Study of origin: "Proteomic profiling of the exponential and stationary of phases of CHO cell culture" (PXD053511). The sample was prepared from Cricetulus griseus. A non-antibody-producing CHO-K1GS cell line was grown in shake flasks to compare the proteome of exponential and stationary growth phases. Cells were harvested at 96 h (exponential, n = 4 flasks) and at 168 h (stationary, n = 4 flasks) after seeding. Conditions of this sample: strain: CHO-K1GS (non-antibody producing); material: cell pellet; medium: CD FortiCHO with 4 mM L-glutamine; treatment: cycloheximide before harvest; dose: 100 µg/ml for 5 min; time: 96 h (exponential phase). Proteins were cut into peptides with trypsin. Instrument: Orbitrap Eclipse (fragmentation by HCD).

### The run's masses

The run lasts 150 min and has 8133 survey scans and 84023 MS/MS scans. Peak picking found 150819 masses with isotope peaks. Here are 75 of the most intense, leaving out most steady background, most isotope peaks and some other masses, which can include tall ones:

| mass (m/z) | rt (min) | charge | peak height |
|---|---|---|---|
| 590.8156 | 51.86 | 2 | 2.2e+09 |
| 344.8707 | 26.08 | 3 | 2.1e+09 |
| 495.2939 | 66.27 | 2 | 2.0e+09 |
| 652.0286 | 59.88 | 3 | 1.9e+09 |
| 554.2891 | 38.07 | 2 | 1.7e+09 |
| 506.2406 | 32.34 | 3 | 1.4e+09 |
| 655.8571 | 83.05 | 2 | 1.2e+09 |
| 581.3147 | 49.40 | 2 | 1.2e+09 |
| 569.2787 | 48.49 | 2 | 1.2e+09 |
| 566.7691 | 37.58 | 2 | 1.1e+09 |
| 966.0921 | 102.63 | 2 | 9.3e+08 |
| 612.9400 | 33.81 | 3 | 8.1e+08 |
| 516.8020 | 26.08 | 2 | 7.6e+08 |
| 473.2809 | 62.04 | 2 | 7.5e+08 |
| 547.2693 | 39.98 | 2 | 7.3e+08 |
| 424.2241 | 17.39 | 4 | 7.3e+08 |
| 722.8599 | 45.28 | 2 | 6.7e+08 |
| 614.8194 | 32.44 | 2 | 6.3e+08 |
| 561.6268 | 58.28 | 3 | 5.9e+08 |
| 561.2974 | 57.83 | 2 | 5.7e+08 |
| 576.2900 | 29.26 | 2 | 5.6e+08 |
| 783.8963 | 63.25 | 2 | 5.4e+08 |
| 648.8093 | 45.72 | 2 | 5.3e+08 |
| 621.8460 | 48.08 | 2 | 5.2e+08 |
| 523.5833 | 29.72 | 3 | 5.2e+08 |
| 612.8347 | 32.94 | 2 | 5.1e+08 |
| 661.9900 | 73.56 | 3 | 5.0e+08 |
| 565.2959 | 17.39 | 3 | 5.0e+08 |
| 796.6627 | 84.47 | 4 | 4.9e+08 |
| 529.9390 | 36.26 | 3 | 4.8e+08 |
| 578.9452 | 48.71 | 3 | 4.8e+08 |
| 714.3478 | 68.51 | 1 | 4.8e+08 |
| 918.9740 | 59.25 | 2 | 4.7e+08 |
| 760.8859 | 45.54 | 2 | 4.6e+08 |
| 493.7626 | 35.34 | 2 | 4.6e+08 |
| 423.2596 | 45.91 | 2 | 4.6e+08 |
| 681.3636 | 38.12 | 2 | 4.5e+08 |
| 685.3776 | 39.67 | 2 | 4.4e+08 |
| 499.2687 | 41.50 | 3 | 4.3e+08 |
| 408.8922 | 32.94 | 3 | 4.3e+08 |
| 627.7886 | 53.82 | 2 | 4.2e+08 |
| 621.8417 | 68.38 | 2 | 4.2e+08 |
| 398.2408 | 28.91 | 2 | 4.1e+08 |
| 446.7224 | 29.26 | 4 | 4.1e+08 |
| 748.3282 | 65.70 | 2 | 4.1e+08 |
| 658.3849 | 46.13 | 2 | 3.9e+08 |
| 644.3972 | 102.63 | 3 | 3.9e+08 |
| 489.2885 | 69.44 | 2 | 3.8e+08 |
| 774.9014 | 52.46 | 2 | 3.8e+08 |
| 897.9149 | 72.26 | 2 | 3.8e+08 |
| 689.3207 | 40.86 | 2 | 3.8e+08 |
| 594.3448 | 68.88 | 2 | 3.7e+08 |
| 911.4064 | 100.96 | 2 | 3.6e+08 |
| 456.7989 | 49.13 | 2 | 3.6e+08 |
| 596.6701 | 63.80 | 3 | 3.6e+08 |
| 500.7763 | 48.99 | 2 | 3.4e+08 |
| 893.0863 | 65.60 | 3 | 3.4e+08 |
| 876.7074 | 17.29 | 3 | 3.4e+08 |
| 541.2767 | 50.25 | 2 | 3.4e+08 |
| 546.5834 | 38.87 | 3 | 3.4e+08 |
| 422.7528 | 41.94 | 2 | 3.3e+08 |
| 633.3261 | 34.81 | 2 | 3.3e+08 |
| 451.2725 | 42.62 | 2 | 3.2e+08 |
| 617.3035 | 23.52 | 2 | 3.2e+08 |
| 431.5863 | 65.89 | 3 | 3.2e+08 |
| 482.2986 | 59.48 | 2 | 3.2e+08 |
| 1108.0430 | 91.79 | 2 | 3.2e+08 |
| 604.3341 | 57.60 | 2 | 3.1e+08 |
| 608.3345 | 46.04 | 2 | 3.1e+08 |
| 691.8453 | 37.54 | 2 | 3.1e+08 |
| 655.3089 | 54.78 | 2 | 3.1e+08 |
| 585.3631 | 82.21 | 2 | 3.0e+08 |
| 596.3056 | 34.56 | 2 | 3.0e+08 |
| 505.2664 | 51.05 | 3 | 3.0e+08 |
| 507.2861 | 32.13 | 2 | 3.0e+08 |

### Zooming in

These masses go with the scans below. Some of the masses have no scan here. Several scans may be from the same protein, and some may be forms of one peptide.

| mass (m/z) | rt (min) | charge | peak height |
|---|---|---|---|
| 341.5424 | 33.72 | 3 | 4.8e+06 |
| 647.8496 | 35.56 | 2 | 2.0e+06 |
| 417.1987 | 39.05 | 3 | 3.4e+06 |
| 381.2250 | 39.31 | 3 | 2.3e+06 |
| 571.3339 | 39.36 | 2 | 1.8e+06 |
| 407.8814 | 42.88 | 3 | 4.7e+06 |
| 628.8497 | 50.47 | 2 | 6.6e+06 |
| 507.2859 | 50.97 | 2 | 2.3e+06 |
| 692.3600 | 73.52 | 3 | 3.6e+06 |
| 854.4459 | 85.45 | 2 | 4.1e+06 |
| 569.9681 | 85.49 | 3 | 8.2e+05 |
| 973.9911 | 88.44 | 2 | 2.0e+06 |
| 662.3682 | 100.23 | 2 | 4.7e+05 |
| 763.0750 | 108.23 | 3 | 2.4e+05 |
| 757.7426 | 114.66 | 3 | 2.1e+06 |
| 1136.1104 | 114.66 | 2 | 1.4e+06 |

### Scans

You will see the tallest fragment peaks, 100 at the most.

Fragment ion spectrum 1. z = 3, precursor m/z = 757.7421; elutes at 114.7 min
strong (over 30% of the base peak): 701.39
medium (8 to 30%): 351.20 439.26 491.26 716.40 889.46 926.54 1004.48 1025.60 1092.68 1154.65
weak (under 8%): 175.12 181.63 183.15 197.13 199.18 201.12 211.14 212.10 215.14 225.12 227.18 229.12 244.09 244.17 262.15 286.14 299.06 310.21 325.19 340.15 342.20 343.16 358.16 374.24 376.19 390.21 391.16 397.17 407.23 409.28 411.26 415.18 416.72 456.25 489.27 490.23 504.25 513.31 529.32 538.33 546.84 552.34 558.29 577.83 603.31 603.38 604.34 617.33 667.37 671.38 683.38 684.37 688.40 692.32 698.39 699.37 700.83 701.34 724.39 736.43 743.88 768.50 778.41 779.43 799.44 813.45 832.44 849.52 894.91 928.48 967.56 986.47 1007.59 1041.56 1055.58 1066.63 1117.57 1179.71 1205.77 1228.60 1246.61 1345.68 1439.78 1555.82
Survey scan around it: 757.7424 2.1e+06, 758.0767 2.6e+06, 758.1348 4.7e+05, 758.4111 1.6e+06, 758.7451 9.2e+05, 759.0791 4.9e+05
Interpreted peaks:
| m/z | ion |
|---|---|
| 175.12 | y1 |
| 183.15 | int(PL-CO) |
| 197.13 | int(VP) |
| 199.18 | a2 |
| 201.12 | int(VE-CO) |
| 211.14 | int(PL) |
| 215.14 | int(LT) |
| 227.18 | b2 |
| 229.12 | int(VE) |
| 244.09 | int(DQ) |
| 262.15 | y2 |
| 286.14 | int(IDG) |
| 310.21 | int(VPL) |
| 325.19 | int(QVP) |
| 340.15 | int(EID-H2O) |
| 342.20 | y6-H2O++ |
| 343.16 | int(DQV) |
| 351.20 | y6++ |
| 358.16 | int(EID) |
| 374.24 | b3 |
| 376.19 | int(LFD) |
| 390.21 | y3 |
| 391.16 | int(FDQ) |
| 409.28 | int(VPLV) |
| 415.18 | int(EIDG) |
| 416.72 | y7++ |
| 439.26 | int(PLVE) |
| 489.27 | b4 |
| 490.23 | int(FDQV) |
| 491.26 | y4 |
| 504.25 | int(LFDQ) |
| 552.34 | int(PLVEI) |
| 604.34 | y5 |
| 617.33 | b5 |
| 667.37 | int(PLVEID) |
| 683.38 | y6-H2O |
| 684.37 | y6-NH3 |
| 688.40 | a6 |
| 698.39 | b6-H2O |
| 699.37 | b6-NH3 |
| 701.39 | y6 |
| 716.40 | b6 |
| 778.41 | y14++ |
| 813.45 | b7 |
| 832.44 | y7 |
| 889.46 | y8 |
| 926.54 | b8 |
| 986.47 | y9-H2O |
| 1004.48 | y9 |
| 1007.59 | b9-H2O |
| 1025.60 | b9 |
| 1117.57 | y10 |
| 1154.65 | b10 |
| 1228.60 | y11-H2O |
| 1246.61 | y11 |
| 1345.68 | y12 |
| 1439.78 | b13 |
| 1555.82 | y14 |
Hits: {"LLFDQVPLVEIDGMPLTQSR": 0.99}
Likely interfering peptide: LLGGVTIAQGGVLPNIQAVLLPK (3+), giving y2 244.17, y7 768.50, b11 967.56, b12 1066.63, y10 1092.68, b13 1179.71, y11 1205.77

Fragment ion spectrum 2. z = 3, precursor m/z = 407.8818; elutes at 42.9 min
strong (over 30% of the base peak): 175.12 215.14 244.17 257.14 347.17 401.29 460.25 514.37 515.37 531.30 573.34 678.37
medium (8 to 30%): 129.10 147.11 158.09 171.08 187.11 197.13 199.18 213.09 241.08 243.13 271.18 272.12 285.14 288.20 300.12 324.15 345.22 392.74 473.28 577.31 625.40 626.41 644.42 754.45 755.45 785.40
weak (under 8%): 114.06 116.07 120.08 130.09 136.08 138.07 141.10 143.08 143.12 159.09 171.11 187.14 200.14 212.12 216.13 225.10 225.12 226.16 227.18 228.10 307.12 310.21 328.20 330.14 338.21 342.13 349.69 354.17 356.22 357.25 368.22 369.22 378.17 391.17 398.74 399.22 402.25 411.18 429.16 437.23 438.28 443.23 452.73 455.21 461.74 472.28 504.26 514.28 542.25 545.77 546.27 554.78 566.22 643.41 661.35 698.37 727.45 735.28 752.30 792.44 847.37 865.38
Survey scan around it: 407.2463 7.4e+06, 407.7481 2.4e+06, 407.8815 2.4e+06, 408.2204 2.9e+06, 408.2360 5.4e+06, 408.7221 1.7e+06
Interpreted peaks:
| m/z | ion |
|---|---|
| 129.10 | y1-H2O |
| 130.09 | y1-NH3 |
| 147.11 | y1 |
| 159.09 | W immonium |
| 226.16 | y2-H2O |
| 244.17 | y2 |
| 349.69 | y6++ |
| 357.25 | y3 |
| 437.23 | b3 |
| 452.73 | y8-H2O++ |
| 461.74 | y8++ |
| 472.28 | y4 |
| 545.77 | y9-H2O++ |
| 546.27 | y9-NH3++ |
| 554.78 | y9++ |
| 698.37 | y6 |
| 785.40 | y7 |
| 847.37 | b7-H2O |
| 865.38 | b7 |
Hits: {"LWHSPEDIPK": 0.90}

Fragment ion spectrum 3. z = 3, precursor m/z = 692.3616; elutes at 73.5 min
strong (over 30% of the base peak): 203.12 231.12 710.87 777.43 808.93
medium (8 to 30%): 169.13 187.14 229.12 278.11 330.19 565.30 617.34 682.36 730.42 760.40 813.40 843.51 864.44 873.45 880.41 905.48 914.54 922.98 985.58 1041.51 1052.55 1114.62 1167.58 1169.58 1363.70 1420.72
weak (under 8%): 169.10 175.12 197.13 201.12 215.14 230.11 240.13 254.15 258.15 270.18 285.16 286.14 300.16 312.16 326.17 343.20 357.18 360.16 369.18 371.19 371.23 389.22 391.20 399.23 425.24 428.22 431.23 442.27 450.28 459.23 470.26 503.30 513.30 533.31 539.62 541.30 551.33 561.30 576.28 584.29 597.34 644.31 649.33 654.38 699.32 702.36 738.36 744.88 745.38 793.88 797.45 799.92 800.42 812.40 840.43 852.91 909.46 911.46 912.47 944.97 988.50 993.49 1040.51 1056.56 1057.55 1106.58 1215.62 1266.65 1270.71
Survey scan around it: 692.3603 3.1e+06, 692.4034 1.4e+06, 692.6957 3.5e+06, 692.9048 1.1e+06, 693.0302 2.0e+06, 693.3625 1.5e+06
Interpreted peaks:
| m/z | ion |
|---|---|
| 169.13 | int(PV-CO) |
| 197.13 | int(PV) |
| 201.12 | int(VE-CO) |
| 203.12 | a2 |
| 229.12 | int(VE) |
| 231.12 | b2 |
| 254.15 | int(PVG) |
| 312.16 | int(PVD) |
| 326.17 | int(VEP) |
| 330.19 | b3 |
| 360.16 | int(MVE) |
| 369.18 | int(GPVD) |
| 389.22 | y6++ |
| 425.24 | int(VEPV) |
| 431.23 | a4 |
| 450.28 | int(PVGPV) |
| 459.23 | b4 |
| 551.33 | y4 |
| 565.30 | int(PVGPVD) |
| 584.29 | y9++ |
| 682.36 | y11++ |
| 702.36 | y12-NH3++ |
| 710.87 | y12++ |
| 760.40 | y13++ |
| 777.43 | y6 |
| 799.92 | y14-H2O++ |
| 800.42 | y14-NH3++ |
| 808.93 | y14++ |
| 864.44 | y15-H2O++ |
| 873.45 | y15++ |
| 905.48 | y7 |
| 922.98 | y16++ |
| 988.50 | y17++ |
| 1052.55 | y8 |
| 1167.58 | y9 |
| 1266.65 | y10 |
| 1363.70 | y11 |
| 1420.72 | y12 |
Hits: {"VMVEPVGPVDFQPETFRK": 0.99}
Likely interfering peptide: LGVEAALINTNLR (2+), giving y1 175.12, b3 270.18, b4 399.23, b5 470.26, y4 503.30, b6 541.30, y5 617.34, b7 654.38, y6 730.42, y7 843.51, y8 914.54, y9 985.58, y10 1114.62, y12 1270.71

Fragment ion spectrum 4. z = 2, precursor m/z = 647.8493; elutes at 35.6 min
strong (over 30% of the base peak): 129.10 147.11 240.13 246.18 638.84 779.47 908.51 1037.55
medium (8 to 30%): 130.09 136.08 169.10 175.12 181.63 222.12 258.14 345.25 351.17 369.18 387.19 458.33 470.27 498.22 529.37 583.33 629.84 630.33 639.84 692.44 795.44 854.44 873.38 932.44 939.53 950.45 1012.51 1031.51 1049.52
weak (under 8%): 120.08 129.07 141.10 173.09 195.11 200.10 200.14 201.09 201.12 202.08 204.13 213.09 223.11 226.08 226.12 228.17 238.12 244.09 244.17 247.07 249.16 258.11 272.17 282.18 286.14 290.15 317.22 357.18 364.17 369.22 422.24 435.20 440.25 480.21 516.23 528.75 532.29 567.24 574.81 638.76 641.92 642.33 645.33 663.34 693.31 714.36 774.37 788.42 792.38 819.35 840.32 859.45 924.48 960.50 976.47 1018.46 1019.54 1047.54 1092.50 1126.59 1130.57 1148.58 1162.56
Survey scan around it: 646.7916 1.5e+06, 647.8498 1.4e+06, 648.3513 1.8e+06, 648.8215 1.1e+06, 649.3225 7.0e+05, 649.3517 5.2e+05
Interpreted peaks:
| m/z | ion |
|---|---|
| 129.10 | y1-H2O |
| 130.09 | y1-NH3 |
| 136.08 | Y immonium |
| 147.11 | y1 |
| 228.17 | y2-H2O |
| 240.13 | b2-H2O |
| 246.18 | y2 |
| 258.14 | b2 |
| 345.25 | y3 |
| 369.18 | b3-H2O |
| 387.19 | b3 |
| 458.33 | y4 |
| 498.22 | b4-H2O |
| 516.23 | b4 |
| 529.37 | y5 |
| 574.81 | y10-NH3++ |
| 583.33 | y10++ |
| 638.84 | prec-H2O++ |
| 692.44 | y6 |
| 779.47 | y7 |
| 819.35 | b7-H2O |
| 908.51 | y8 |
| 932.44 | b8-H2O |
| 950.45 | b8 |
| 1019.54 | y9-H2O |
| 1031.51 | b9-H2O |
| 1037.55 | y9 |
| 1049.52 | b9 |
| 1130.57 | b10-H2O |
| 1148.58 | b10 |
Hits: {"EKEESYALVVK": 0.99}

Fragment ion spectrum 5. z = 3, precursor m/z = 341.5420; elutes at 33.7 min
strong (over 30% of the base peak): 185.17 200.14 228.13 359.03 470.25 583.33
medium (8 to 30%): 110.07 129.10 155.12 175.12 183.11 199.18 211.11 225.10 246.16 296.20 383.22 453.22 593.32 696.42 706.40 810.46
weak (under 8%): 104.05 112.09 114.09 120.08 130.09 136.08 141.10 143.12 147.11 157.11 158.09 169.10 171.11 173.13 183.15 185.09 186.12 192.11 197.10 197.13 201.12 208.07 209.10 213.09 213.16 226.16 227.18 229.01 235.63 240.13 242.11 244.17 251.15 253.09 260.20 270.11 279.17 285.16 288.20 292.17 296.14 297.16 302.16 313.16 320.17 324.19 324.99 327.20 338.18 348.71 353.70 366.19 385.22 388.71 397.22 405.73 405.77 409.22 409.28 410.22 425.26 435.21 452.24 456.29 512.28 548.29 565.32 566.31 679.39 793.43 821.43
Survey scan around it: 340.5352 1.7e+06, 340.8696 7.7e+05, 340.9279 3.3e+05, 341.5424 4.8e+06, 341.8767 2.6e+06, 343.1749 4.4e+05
Interpreted peaks:
| m/z | ion |
|---|---|
| 110.07 | H immonium |
| 112.09 | R-NH3 immonium |
| 157.11 | y1-H2O |
| 158.09 | y1-NH3 |
| 173.13 | int(IS-CO) |
| 175.12 | y1 |
| 183.11 | int(IS-H2O) |
| 185.17 | a2 |
| 192.11 | y3++ |
| 197.10 | int(SH-CO) |
| 199.18 | int(II-CO) |
| 200.14 | int(LN-CO) |
| 201.12 | int(IS) |
| 209.10 | int(HA) |
| 213.16 | b2 |
| 225.10 | int(SH) |
| 227.18 | int(II) |
| 228.13 | int(LN) |
| 235.63 | y4++ |
| 246.16 | y2 |
| 292.17 | y5++ |
| 296.14 | int(SHA) |
| 320.17 | int(ISH-H2O) |
| 327.20 | b3 |
| 338.18 | int(ISH) |
| 348.71 | y6++ |
| 366.19 | y3-NH3 |
| 383.22 | y3 |
| 397.22 | y7-NH3++ |
| 405.73 | y7++ |
| 409.22 | int(ISHA) |
| 452.24 | y4-H2O |
| 453.22 | y4-NH3 |
| 470.25 | y4 |
| 565.32 | y5-H2O |
| 566.31 | y5-NH3 |
| 583.33 | y5 |
| 679.39 | y6-NH3 |
| 696.42 | y6 |
| 793.43 | y7-NH3 |
| 810.46 | y7 |
Hits: {"VLNIISHAR": 0.99}

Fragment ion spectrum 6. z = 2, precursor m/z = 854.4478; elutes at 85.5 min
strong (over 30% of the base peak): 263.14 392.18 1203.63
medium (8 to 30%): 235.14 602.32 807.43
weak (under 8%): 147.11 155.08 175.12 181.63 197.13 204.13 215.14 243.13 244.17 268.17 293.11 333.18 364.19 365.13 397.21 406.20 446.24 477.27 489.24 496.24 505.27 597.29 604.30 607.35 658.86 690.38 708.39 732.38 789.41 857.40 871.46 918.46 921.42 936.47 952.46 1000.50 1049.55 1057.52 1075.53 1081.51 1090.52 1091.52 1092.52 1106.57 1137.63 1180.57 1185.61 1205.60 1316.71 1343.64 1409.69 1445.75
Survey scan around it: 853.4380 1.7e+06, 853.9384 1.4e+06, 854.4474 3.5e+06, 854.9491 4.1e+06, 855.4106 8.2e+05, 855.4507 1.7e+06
Interpreted peaks:
| m/z | ion |
|---|---|
| 147.11 | y1 |
| 155.08 | int(PG) |
| 197.13 | int(IT-H2O) |
| 204.13 | y2 |
| 215.14 | int(IT) |
| 235.14 | a2 |
| 243.13 | int(EI) |
| 263.14 | b2 |
| 268.17 | int(IPG) |
| 293.11 | int(YE) |
| 333.18 | y3 |
| 364.19 | a3 |
| 392.18 | b3 |
| 397.21 | int(EIPG) |
| 406.20 | int(YEI) |
| 477.27 | a4 |
| 496.24 | y4 |
| 505.27 | b4 |
| 597.29 | y5 |
| 602.32 | b5 |
| 604.30 | int(PITYE) |
| 607.35 | int(PGLEPI) |
| 658.86 | y12++ |
| 789.41 | y7-H2O |
| 807.43 | y7 |
| 918.46 | y8-H2O |
| 936.47 | y8 |
| 1049.55 | y9 |
| 1106.57 | y10 |
| 1185.61 | y11-H2O |
| 1203.63 | y11 |
| 1316.71 | y12 |
| 1445.75 | y13 |
Hits: {"VYEIPGLEPITYEGK": 0.99}

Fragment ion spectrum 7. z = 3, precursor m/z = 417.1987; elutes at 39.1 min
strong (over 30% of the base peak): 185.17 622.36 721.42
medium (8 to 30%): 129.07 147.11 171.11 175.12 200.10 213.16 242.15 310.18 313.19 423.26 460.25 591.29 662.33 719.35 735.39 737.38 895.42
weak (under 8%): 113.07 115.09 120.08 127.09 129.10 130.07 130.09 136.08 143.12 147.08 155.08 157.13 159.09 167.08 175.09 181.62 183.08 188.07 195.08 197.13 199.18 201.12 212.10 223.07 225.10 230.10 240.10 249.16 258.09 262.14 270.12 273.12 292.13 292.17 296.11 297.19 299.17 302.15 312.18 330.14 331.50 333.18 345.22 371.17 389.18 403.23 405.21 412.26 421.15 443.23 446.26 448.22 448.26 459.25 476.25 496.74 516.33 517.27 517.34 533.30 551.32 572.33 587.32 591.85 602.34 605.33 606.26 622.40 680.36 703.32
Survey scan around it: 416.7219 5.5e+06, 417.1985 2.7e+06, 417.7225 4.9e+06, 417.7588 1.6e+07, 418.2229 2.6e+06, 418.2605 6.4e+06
Interpreted peaks:
| m/z | ion |
|---|---|
| 120.08 | F immonium |
| 136.08 | Y immonium |
| 175.12 | y1 |
| 240.10 | b2-H2O |
| 312.18 | y2 |
| 331.50 | y7+++ |
| 448.22 | y6++ |
| 459.25 | y3 |
| 496.74 | y7++ |
| 572.33 | y4 |
| 735.39 | y5 |
| 895.42 | y6 |
Hits: {"EQPC[Carbamidomethyl]YIFHR": 0.90}
Likely interfering peptide: LVAQLYK (2+), giving y1 147.11, b2 213.16, y2 310.18, b4 412.26, y3 423.26, y4 551.32, y5 622.36, y6 721.42

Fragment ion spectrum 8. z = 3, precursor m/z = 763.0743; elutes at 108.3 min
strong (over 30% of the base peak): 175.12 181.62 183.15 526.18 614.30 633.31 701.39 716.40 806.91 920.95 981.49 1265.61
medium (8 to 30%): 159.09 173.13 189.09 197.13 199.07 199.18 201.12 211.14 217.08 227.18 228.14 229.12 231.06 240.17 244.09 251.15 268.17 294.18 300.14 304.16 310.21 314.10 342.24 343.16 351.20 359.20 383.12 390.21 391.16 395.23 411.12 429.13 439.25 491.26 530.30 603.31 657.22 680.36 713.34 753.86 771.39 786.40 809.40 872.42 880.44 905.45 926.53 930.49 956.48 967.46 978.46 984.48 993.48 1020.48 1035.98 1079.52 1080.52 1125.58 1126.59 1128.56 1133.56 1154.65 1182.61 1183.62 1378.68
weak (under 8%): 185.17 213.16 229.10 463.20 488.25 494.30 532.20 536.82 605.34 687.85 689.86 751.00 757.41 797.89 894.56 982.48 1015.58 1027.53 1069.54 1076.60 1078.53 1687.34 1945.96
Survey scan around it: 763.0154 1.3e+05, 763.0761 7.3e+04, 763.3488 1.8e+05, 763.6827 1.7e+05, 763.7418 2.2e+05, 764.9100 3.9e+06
Relative to scan 1, the neutral mass is about 16.00 Da heavier. Recurring here: scan 1's b6, b8, b10, y1, y3, y4, y6 and y6++. Moved by the same mass, divided by the ion's charge: that scan's y8 to 905.45, y9 to 1020.48, y10 to 1133.56, y14++ to 786.40.
Interpreted peaks:
| m/z | ion |
|---|---|
| 175.12 | y1 |
| 199.18 | a2 |
| 227.18 | b2 |
| 310.21 | int(VPL) |
| 343.16 | int(DQV) |
| 351.20 | y6++ |
| 390.21 | y3 |
| 391.16 | int(FDQ) |
| 439.25 | int(PLVE) |
| 491.26 | y4 |
| 701.39 | y6 |
| 716.40 | b6 |
| 786.40 | y14++ |
| 905.45 | y8 |
| 926.53 | b8 |
| 956.48 | y9-CH4SO |
| 1020.48 | y9 |
| 1133.56 | y10 |
| 1154.65 | b10 |
Hits: {"LLFDQVPLVEIDGM[Oxidation]PLTQSR": 0.99}
Likely interfering peptide: ESDDPMAYIHFTAEGEVTFK (3+), giving b2 217.08, y2 294.18, y3 395.23, y4 494.30, y6 680.36, y7 809.40, y8 880.44, y9 981.49, y10 1128.56

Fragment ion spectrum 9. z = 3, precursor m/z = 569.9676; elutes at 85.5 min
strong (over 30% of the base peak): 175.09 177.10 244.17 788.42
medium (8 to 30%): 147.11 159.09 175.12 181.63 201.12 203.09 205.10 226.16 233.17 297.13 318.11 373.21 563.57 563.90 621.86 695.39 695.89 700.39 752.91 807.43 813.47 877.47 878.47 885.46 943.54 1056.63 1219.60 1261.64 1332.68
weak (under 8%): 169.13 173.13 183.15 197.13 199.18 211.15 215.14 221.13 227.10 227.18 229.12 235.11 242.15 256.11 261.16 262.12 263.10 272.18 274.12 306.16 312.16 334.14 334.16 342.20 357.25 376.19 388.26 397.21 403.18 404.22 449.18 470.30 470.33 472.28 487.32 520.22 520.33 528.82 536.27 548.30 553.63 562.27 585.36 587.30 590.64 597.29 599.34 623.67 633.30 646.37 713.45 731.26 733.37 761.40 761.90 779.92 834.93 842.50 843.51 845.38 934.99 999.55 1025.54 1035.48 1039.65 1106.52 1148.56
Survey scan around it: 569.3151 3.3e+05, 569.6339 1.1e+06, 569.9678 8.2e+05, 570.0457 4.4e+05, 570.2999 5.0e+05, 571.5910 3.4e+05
Interpreted peaks:
| m/z | ion |
|---|---|
| 147.11 | y1 |
| 159.09 | W immonium |
| 175.09 | a2 |
| 183.15 | int(IP-CO) |
| 197.13 | int(LT-H2O) |
| 199.18 | int(LI-CO) |
| 201.12 | int(DL-CO) |
| 203.09 | b2 |
| 211.15 | int(IP) |
| 215.14 | int(LT) |
| 226.16 | y2-H2O |
| 227.18 | int(LI) |
| 229.12 | int(DL) |
| 235.11 | int(DF-CO) |
| 244.17 | y2 |
| 263.10 | int(DF) |
| 306.16 | int(FW-CO) |
| 318.11 | b3 |
| 334.14 | int(ADF) |
| 334.16 | int(FW) |
| 342.20 | int(DLI) |
| 357.25 | y3 |
| 449.18 | int(DFW) |
| 470.30 | int(KDLI) |
| 470.33 | y4 |
| 472.28 | y8++ |
| 520.22 | int(ADFW) |
| 528.82 | y9++ |
| 562.27 | int(DFWL) |
| 585.36 | y5 |
| 621.86 | y10++ |
| 695.39 | y11++ |
| 695.89 | y11++ isotope |
| 713.45 | y6 |
| 752.91 | y12++ |
| 788.42 | y13++ |
| 842.50 | y7 |
| 943.54 | y8 |
| 1056.63 | y9 |
Hits: {"MADFWLTEKDLIPK with an M+1 precursor": 0.90}

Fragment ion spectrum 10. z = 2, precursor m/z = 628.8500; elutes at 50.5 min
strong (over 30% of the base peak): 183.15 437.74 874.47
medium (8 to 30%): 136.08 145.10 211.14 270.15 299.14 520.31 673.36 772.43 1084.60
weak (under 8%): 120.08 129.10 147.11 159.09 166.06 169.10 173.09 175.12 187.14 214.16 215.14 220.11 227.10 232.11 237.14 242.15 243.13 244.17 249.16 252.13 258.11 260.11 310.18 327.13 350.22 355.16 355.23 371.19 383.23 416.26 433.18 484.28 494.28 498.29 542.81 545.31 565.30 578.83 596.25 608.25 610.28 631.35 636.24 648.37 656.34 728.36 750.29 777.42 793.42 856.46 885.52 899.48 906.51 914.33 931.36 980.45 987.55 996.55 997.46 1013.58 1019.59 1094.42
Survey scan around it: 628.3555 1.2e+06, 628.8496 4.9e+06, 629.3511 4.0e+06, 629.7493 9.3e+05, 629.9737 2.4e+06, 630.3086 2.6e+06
Interpreted peaks:
| m/z | ion |
|---|---|
| 129.10 | y1-H2O |
| 136.08 | Y immonium |
| 145.10 | a2 |
| 147.11 | y1 |
| 169.10 | int(AP) |
| 173.09 | b2 |
| 183.15 | int(PI-CO) |
| 211.14 | int(PI) |
| 227.10 | int(PE) |
| 242.15 | a3 |
| 252.13 | b3-H2O |
| 258.11 | int(EQ) |
| 270.15 | b3 |
| 310.18 | y2 |
| 355.16 | int(PEQ) |
| 355.23 | a4 |
| 383.23 | b4 |
| 437.74 | y7++ |
| 494.28 | y8++ |
| 520.31 | y4 |
| 542.81 | y9++ |
| 565.30 | int(PIPEQ) |
| 631.35 | y5-NH3 |
| 648.37 | y5 |
| 728.36 | int(PEQPLY) |
| 777.42 | y6 |
| 856.46 | y7-H2O |
| 874.47 | y7 |
| 987.55 | y8 |
| 1084.60 | y9 |
Hits: {"TAPIPEQPLYK": 0.99}

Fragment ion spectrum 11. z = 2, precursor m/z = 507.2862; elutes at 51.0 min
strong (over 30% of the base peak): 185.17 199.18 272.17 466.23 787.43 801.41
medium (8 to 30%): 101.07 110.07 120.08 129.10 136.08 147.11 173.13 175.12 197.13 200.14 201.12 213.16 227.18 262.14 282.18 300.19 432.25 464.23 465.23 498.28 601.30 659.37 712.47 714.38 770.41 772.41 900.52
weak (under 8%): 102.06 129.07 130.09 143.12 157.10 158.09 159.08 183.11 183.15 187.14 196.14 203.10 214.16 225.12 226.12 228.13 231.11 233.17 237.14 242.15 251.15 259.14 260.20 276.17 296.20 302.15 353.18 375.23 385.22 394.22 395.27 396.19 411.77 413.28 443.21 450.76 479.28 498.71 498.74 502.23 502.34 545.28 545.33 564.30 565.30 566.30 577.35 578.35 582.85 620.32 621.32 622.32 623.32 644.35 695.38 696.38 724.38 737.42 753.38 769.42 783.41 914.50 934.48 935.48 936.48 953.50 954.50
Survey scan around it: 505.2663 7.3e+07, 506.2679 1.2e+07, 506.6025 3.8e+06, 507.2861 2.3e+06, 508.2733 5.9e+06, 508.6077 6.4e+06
Interpreted peaks:
| m/z | ion |
|---|---|
| 158.09 | y1-NH3 |
| 175.12 | y1 |
| 185.17 | a2 |
| 213.16 | b2 |
| 272.17 | y2 |
| 282.18 | b3-H2O |
| 300.19 | b3 |
| 395.27 | b4-H2O |
| 413.28 | b4 |
| 498.28 | prec-H2O++ |
| 502.23 | y4 |
| 601.30 | y5 |
| 714.38 | y6 |
| 801.41 | y7 |
| 914.50 | y8 |
Hits: {"VLSLVDDPR": 0.99}

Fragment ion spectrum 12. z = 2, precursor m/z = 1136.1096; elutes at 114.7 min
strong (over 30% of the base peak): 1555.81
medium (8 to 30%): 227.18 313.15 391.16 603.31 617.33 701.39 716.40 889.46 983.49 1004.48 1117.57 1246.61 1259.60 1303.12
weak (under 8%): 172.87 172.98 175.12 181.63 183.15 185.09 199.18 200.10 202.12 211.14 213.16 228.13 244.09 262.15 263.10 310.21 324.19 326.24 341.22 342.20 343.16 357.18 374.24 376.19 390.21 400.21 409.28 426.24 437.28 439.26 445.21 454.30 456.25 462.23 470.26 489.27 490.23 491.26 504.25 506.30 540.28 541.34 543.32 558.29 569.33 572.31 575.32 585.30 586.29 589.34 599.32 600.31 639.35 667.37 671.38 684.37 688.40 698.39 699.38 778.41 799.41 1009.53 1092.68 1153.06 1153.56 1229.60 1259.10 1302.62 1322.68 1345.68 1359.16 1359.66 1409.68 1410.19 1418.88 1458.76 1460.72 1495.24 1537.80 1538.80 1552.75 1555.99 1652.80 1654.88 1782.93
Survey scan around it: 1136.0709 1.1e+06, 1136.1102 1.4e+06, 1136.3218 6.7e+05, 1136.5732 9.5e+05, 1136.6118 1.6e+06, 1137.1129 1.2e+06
The same neutral mass as scan 1, at another charge and at about the same time. Shared peaks include that scan's y6, y8, y9, y10, y11, y12, y14 and y14++.
Interpreted peaks:
| m/z | ion |
|---|---|
| 175.12 | y1 |
| 183.15 | int(PL-CO) |
| 199.18 | a2 |
| 211.14 | int(PL) |
| 213.16 | int(LV) |
| 227.18 | b2 |
| 228.13 | int(QV) |
| 244.09 | int(DQ) |
| 262.15 | y2 |
| 263.10 | int(FD) |
| 310.21 | int(VPL) |
| 324.19 | int(LVE-H2O) |
| 342.20 | int(LVE) |
| 343.16 | int(DQV) |
| 374.24 | b3 |
| 376.19 | int(LFD) |
| 390.21 | y3 |
| 391.16 | int(FDQ) |
| 409.28 | int(VPLV) |
| 439.26 | int(PLVE) |
| 489.27 | b4 |
| 490.23 | int(FDQV) |
| 491.26 | y4 |
| 504.25 | int(LFDQ) |
| 589.34 | a5 |
| 599.32 | b5-H2O |
| 600.31 | b5-NH3 |
| 617.33 | b5 |
| 667.37 | int(PLVEID) |
| 684.37 | y6-NH3 |
| 688.40 | a6 |
| 698.39 | b6-H2O |
| 699.38 | b6-NH3 |
| 701.39 | y6 |
| 716.40 | b6 |
| 778.41 | y14++ |
| 889.46 | y8 |
| 1004.48 | y9 |
| 1117.57 | y10 |
| 1246.61 | y11 |
| 1345.68 | y12 |
| 1458.76 | y13 |
| 1537.80 | y14-H2O |
| 1538.80 | y14-NH3 |
| 1555.81 | y14 |
| 1654.88 | y15 |
| 1782.93 | y16 |
Hits: {"LLFDQVPLVEIDGMPLTQSR": 0.99}

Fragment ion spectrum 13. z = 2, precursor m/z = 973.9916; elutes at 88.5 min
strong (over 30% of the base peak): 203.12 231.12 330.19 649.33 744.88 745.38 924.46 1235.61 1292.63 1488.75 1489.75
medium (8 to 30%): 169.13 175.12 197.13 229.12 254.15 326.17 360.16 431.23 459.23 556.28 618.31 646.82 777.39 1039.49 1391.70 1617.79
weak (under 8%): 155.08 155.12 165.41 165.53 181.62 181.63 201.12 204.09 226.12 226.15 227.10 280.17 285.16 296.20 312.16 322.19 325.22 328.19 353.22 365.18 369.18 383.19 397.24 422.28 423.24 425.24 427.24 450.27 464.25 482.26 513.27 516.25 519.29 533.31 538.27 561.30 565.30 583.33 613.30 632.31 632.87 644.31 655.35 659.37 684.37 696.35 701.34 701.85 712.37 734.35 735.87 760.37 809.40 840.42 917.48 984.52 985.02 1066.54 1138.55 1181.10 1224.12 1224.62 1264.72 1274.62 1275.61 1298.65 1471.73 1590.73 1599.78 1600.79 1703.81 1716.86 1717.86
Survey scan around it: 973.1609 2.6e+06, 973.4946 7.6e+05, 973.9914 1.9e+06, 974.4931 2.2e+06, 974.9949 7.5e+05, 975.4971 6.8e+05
Compared with scan 3, the neutral mass is about 128.09 Da lighter. The peaks in common include scan 3's b2, b3 and b4. Moved by the same mass: that scan's y4 to 423.24 (y3 here), y6 to 649.33 (y5 here), y7 to 777.39 (y6 here), y8 to 924.46 (y7 here), y9 to 1039.49 (y8 here).
Interpreted peaks:
| m/z | ion |
|---|---|
| 155.08 | int(GP) |
| 169.13 | int(PV-CO) |
| 175.12 | y1 |
| 197.13 | int(PV) |
| 201.12 | int(VE-CO) |
| 203.12 | a2 |
| 226.12 | int(QP) |
| 227.10 | int(EP) |
| 229.12 | int(VE) |
| 231.12 | b2 |
| 254.15 | int(PVG) |
| 312.16 | int(PVD) |
| 322.19 | y2 |
| 326.17 | int(VEP) |
| 330.19 | b3 |
| 353.22 | int(VGPV) |
| 360.16 | int(MVE) |
| 369.18 | int(GPVD) |
| 383.19 | int(EPVG) |
| 423.24 | y3 |
| 425.24 | int(VEPV) |
| 431.23 | a4 |
| 450.27 | int(PVGPV) |
| 459.23 | b4 |
| 538.27 | b5-H2O |
| 556.28 | b5 |
| 565.30 | int(PVGPVD) |
| 618.31 | y10++ |
| 632.31 | y5-NH3 |
| 646.82 | y11++ |
| 649.33 | y5 |
| 655.35 | b6 |
| 684.37 | a7 |
| 696.35 | y12++ |
| 712.37 | b7 |
| 735.87 | y13-H2O++ |
| 744.88 | y13++ |
| 745.38 | y13++ isotope |
| 760.37 | y6-NH3 |
| 777.39 | y6 |
| 809.40 | y14++ |
| 924.46 | y7 |
| 1039.49 | y8 |
| 1138.55 | y9 |
| 1235.61 | y10 |
| 1274.62 | y11-H2O |
| 1275.61 | y11-NH3 |
| 1292.63 | y11 |
| 1298.65 | b12 |
| 1391.70 | y12 |
| 1471.73 | y13-NH3 |
| 1488.75 | y13 |
| 1489.75 | y13 isotope |
| 1599.78 | y14-H2O |
| 1600.79 | y14-H2O isotope |
| 1617.79 | y14 |
| 1716.86 | y15 |
| 1717.86 | y15 isotope |
Hits: {"VMVEPVGPVDFQPETFR": 0.99}

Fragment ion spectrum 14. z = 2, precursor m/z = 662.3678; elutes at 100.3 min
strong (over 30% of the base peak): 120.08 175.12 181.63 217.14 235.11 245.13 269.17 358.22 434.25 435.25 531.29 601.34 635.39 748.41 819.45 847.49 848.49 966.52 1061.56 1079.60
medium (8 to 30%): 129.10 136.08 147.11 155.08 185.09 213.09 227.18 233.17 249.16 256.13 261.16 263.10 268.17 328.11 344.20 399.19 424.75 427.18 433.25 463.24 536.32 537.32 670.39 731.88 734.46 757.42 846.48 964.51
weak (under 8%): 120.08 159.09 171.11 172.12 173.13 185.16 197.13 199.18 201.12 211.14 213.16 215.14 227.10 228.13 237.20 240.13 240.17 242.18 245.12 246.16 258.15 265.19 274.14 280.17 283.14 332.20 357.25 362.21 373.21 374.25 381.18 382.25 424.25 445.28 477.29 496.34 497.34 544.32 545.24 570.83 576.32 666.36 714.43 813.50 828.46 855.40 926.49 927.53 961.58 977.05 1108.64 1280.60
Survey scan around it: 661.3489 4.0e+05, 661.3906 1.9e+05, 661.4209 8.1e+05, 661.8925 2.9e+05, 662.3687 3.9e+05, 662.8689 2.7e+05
Interpreted peaks:
| m/z | ion |
|---|---|
| 120.08 | F immonium |
| 175.12 | y1 |
| 217.14 | a2 |
| 245.13 | b2 |
| 246.16 | y2 |
| 332.20 | int(LFA) |
| 358.22 | b3 |
| 374.25 | int(LLF) |
| 445.28 | int(LLFA) |
| 544.32 | y5 |
| 576.32 | b5 |
| 601.34 | y6 |
| 748.41 | y7 |
| 819.45 | y8 |
| 966.52 | y9 |
| 1079.60 | y10 |
Hits: {"MLLFAFGNALAR": 0.99}

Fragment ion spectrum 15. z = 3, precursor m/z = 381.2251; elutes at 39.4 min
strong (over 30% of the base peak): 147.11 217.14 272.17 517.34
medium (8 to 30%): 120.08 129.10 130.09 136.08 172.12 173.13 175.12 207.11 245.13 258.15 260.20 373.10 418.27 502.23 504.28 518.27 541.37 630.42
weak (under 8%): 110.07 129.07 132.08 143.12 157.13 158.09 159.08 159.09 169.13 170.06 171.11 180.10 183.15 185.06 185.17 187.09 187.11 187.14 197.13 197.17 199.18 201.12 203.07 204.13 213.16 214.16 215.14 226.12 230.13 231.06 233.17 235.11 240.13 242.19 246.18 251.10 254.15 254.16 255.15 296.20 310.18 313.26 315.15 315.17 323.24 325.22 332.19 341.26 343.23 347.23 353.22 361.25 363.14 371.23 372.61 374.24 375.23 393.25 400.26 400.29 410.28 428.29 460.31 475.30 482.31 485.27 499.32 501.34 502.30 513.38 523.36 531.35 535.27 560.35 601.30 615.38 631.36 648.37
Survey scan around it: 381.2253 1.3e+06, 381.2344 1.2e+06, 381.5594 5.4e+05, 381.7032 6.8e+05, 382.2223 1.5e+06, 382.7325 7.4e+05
Compared with scan 11, this peptide measures about 128.10 Da heavier. Shared peaks include scan 11's y1, y2, y4 and y5. Moved by the same mass: that scan's b2 to 341.26 (b3 here), b3 to 428.29 (b4 here), b4 to 541.37 (b5 here).
Interpreted peaks:
| m/z | ion |
|---|---|
| 158.09 | y1-NH3 |
| 175.12 | y1 |
| 254.16 | y2-H2O |
| 255.15 | y2-NH3 |
| 272.17 | y2 |
| 313.26 | a3 |
| 323.24 | b3-H2O |
| 341.26 | b3 |
| 400.29 | a4 |
| 410.28 | b4-H2O |
| 428.29 | b4 |
| 502.23 | y4 |
| 513.38 | a5 |
| 523.36 | b5-H2O |
| 541.37 | b5 |
| 601.30 | y5 |
Hits: {"KVLSLVDDPR": 0.99}

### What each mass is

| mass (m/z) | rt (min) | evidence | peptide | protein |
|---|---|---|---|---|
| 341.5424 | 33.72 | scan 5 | VLNIISHAR | Mrpl37 |
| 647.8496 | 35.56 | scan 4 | EKEESYALVVK | Glutathione S-transferase (A0A061I6A0) |
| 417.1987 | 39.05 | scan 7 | EQPC[Carbamidomethyl]YIFHR | Mrpl37 |
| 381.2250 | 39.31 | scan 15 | KVLSLVDDPR | Mrpl37 |
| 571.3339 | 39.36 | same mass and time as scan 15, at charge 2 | KVLSLVDDPR | Mrpl37 |
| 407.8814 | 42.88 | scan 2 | LWHSPEDIPK | Mrpl37 |
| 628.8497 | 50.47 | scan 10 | TAPIPEQPLYK | Mrpl37 |
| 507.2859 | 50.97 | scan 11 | VLSLVDDPR | Mrpl37 |
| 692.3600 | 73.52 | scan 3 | VMVEPVGPVDFQPETFRK | Mrpl37 |
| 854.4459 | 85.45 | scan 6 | VYEIPGLEPITYEGK | Mrpl37 |
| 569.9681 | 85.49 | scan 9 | MADFWLTEKDLIPK with an M+1 precursor | Mrpl17 |
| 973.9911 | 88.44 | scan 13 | VMVEPVGPVDFQPETFR | Mrpl37 |
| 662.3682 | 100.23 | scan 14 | MLLFAFGNALAR | Mrpl37 |
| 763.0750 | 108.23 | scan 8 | LLFDQVPLVEIDGM[Oxidation]PLTQSR | Glutathione S-transferase (A0A061I6A0) |
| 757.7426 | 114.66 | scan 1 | LLFDQVPLVEIDGMPLTQSR | Glutathione S-transferase (A0A061I6A0) |
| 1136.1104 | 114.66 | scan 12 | LLFDQVPLVEIDGMPLTQSR | Glutathione S-transferase (A0A061I6A0) |

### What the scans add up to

- Scans 1, 4, 8 and 12: 2 peptides of Glutathione S-transferase (H671_4g12947, A0A061I6A0). These scans cover residues 63-82 and 129-139 of its 235 residues.
- Scans 2, 3, 5, 6, 7, 10, 11, 13, 14 and 15: 10 peptides of Large ribosomal subunit protein mL37 (Mrpl37, A0A3L7I6M7). These scans cover residues 49-63, 90-109, 135-144, 154-172, 313-324 and 396-413 of its 423 residues.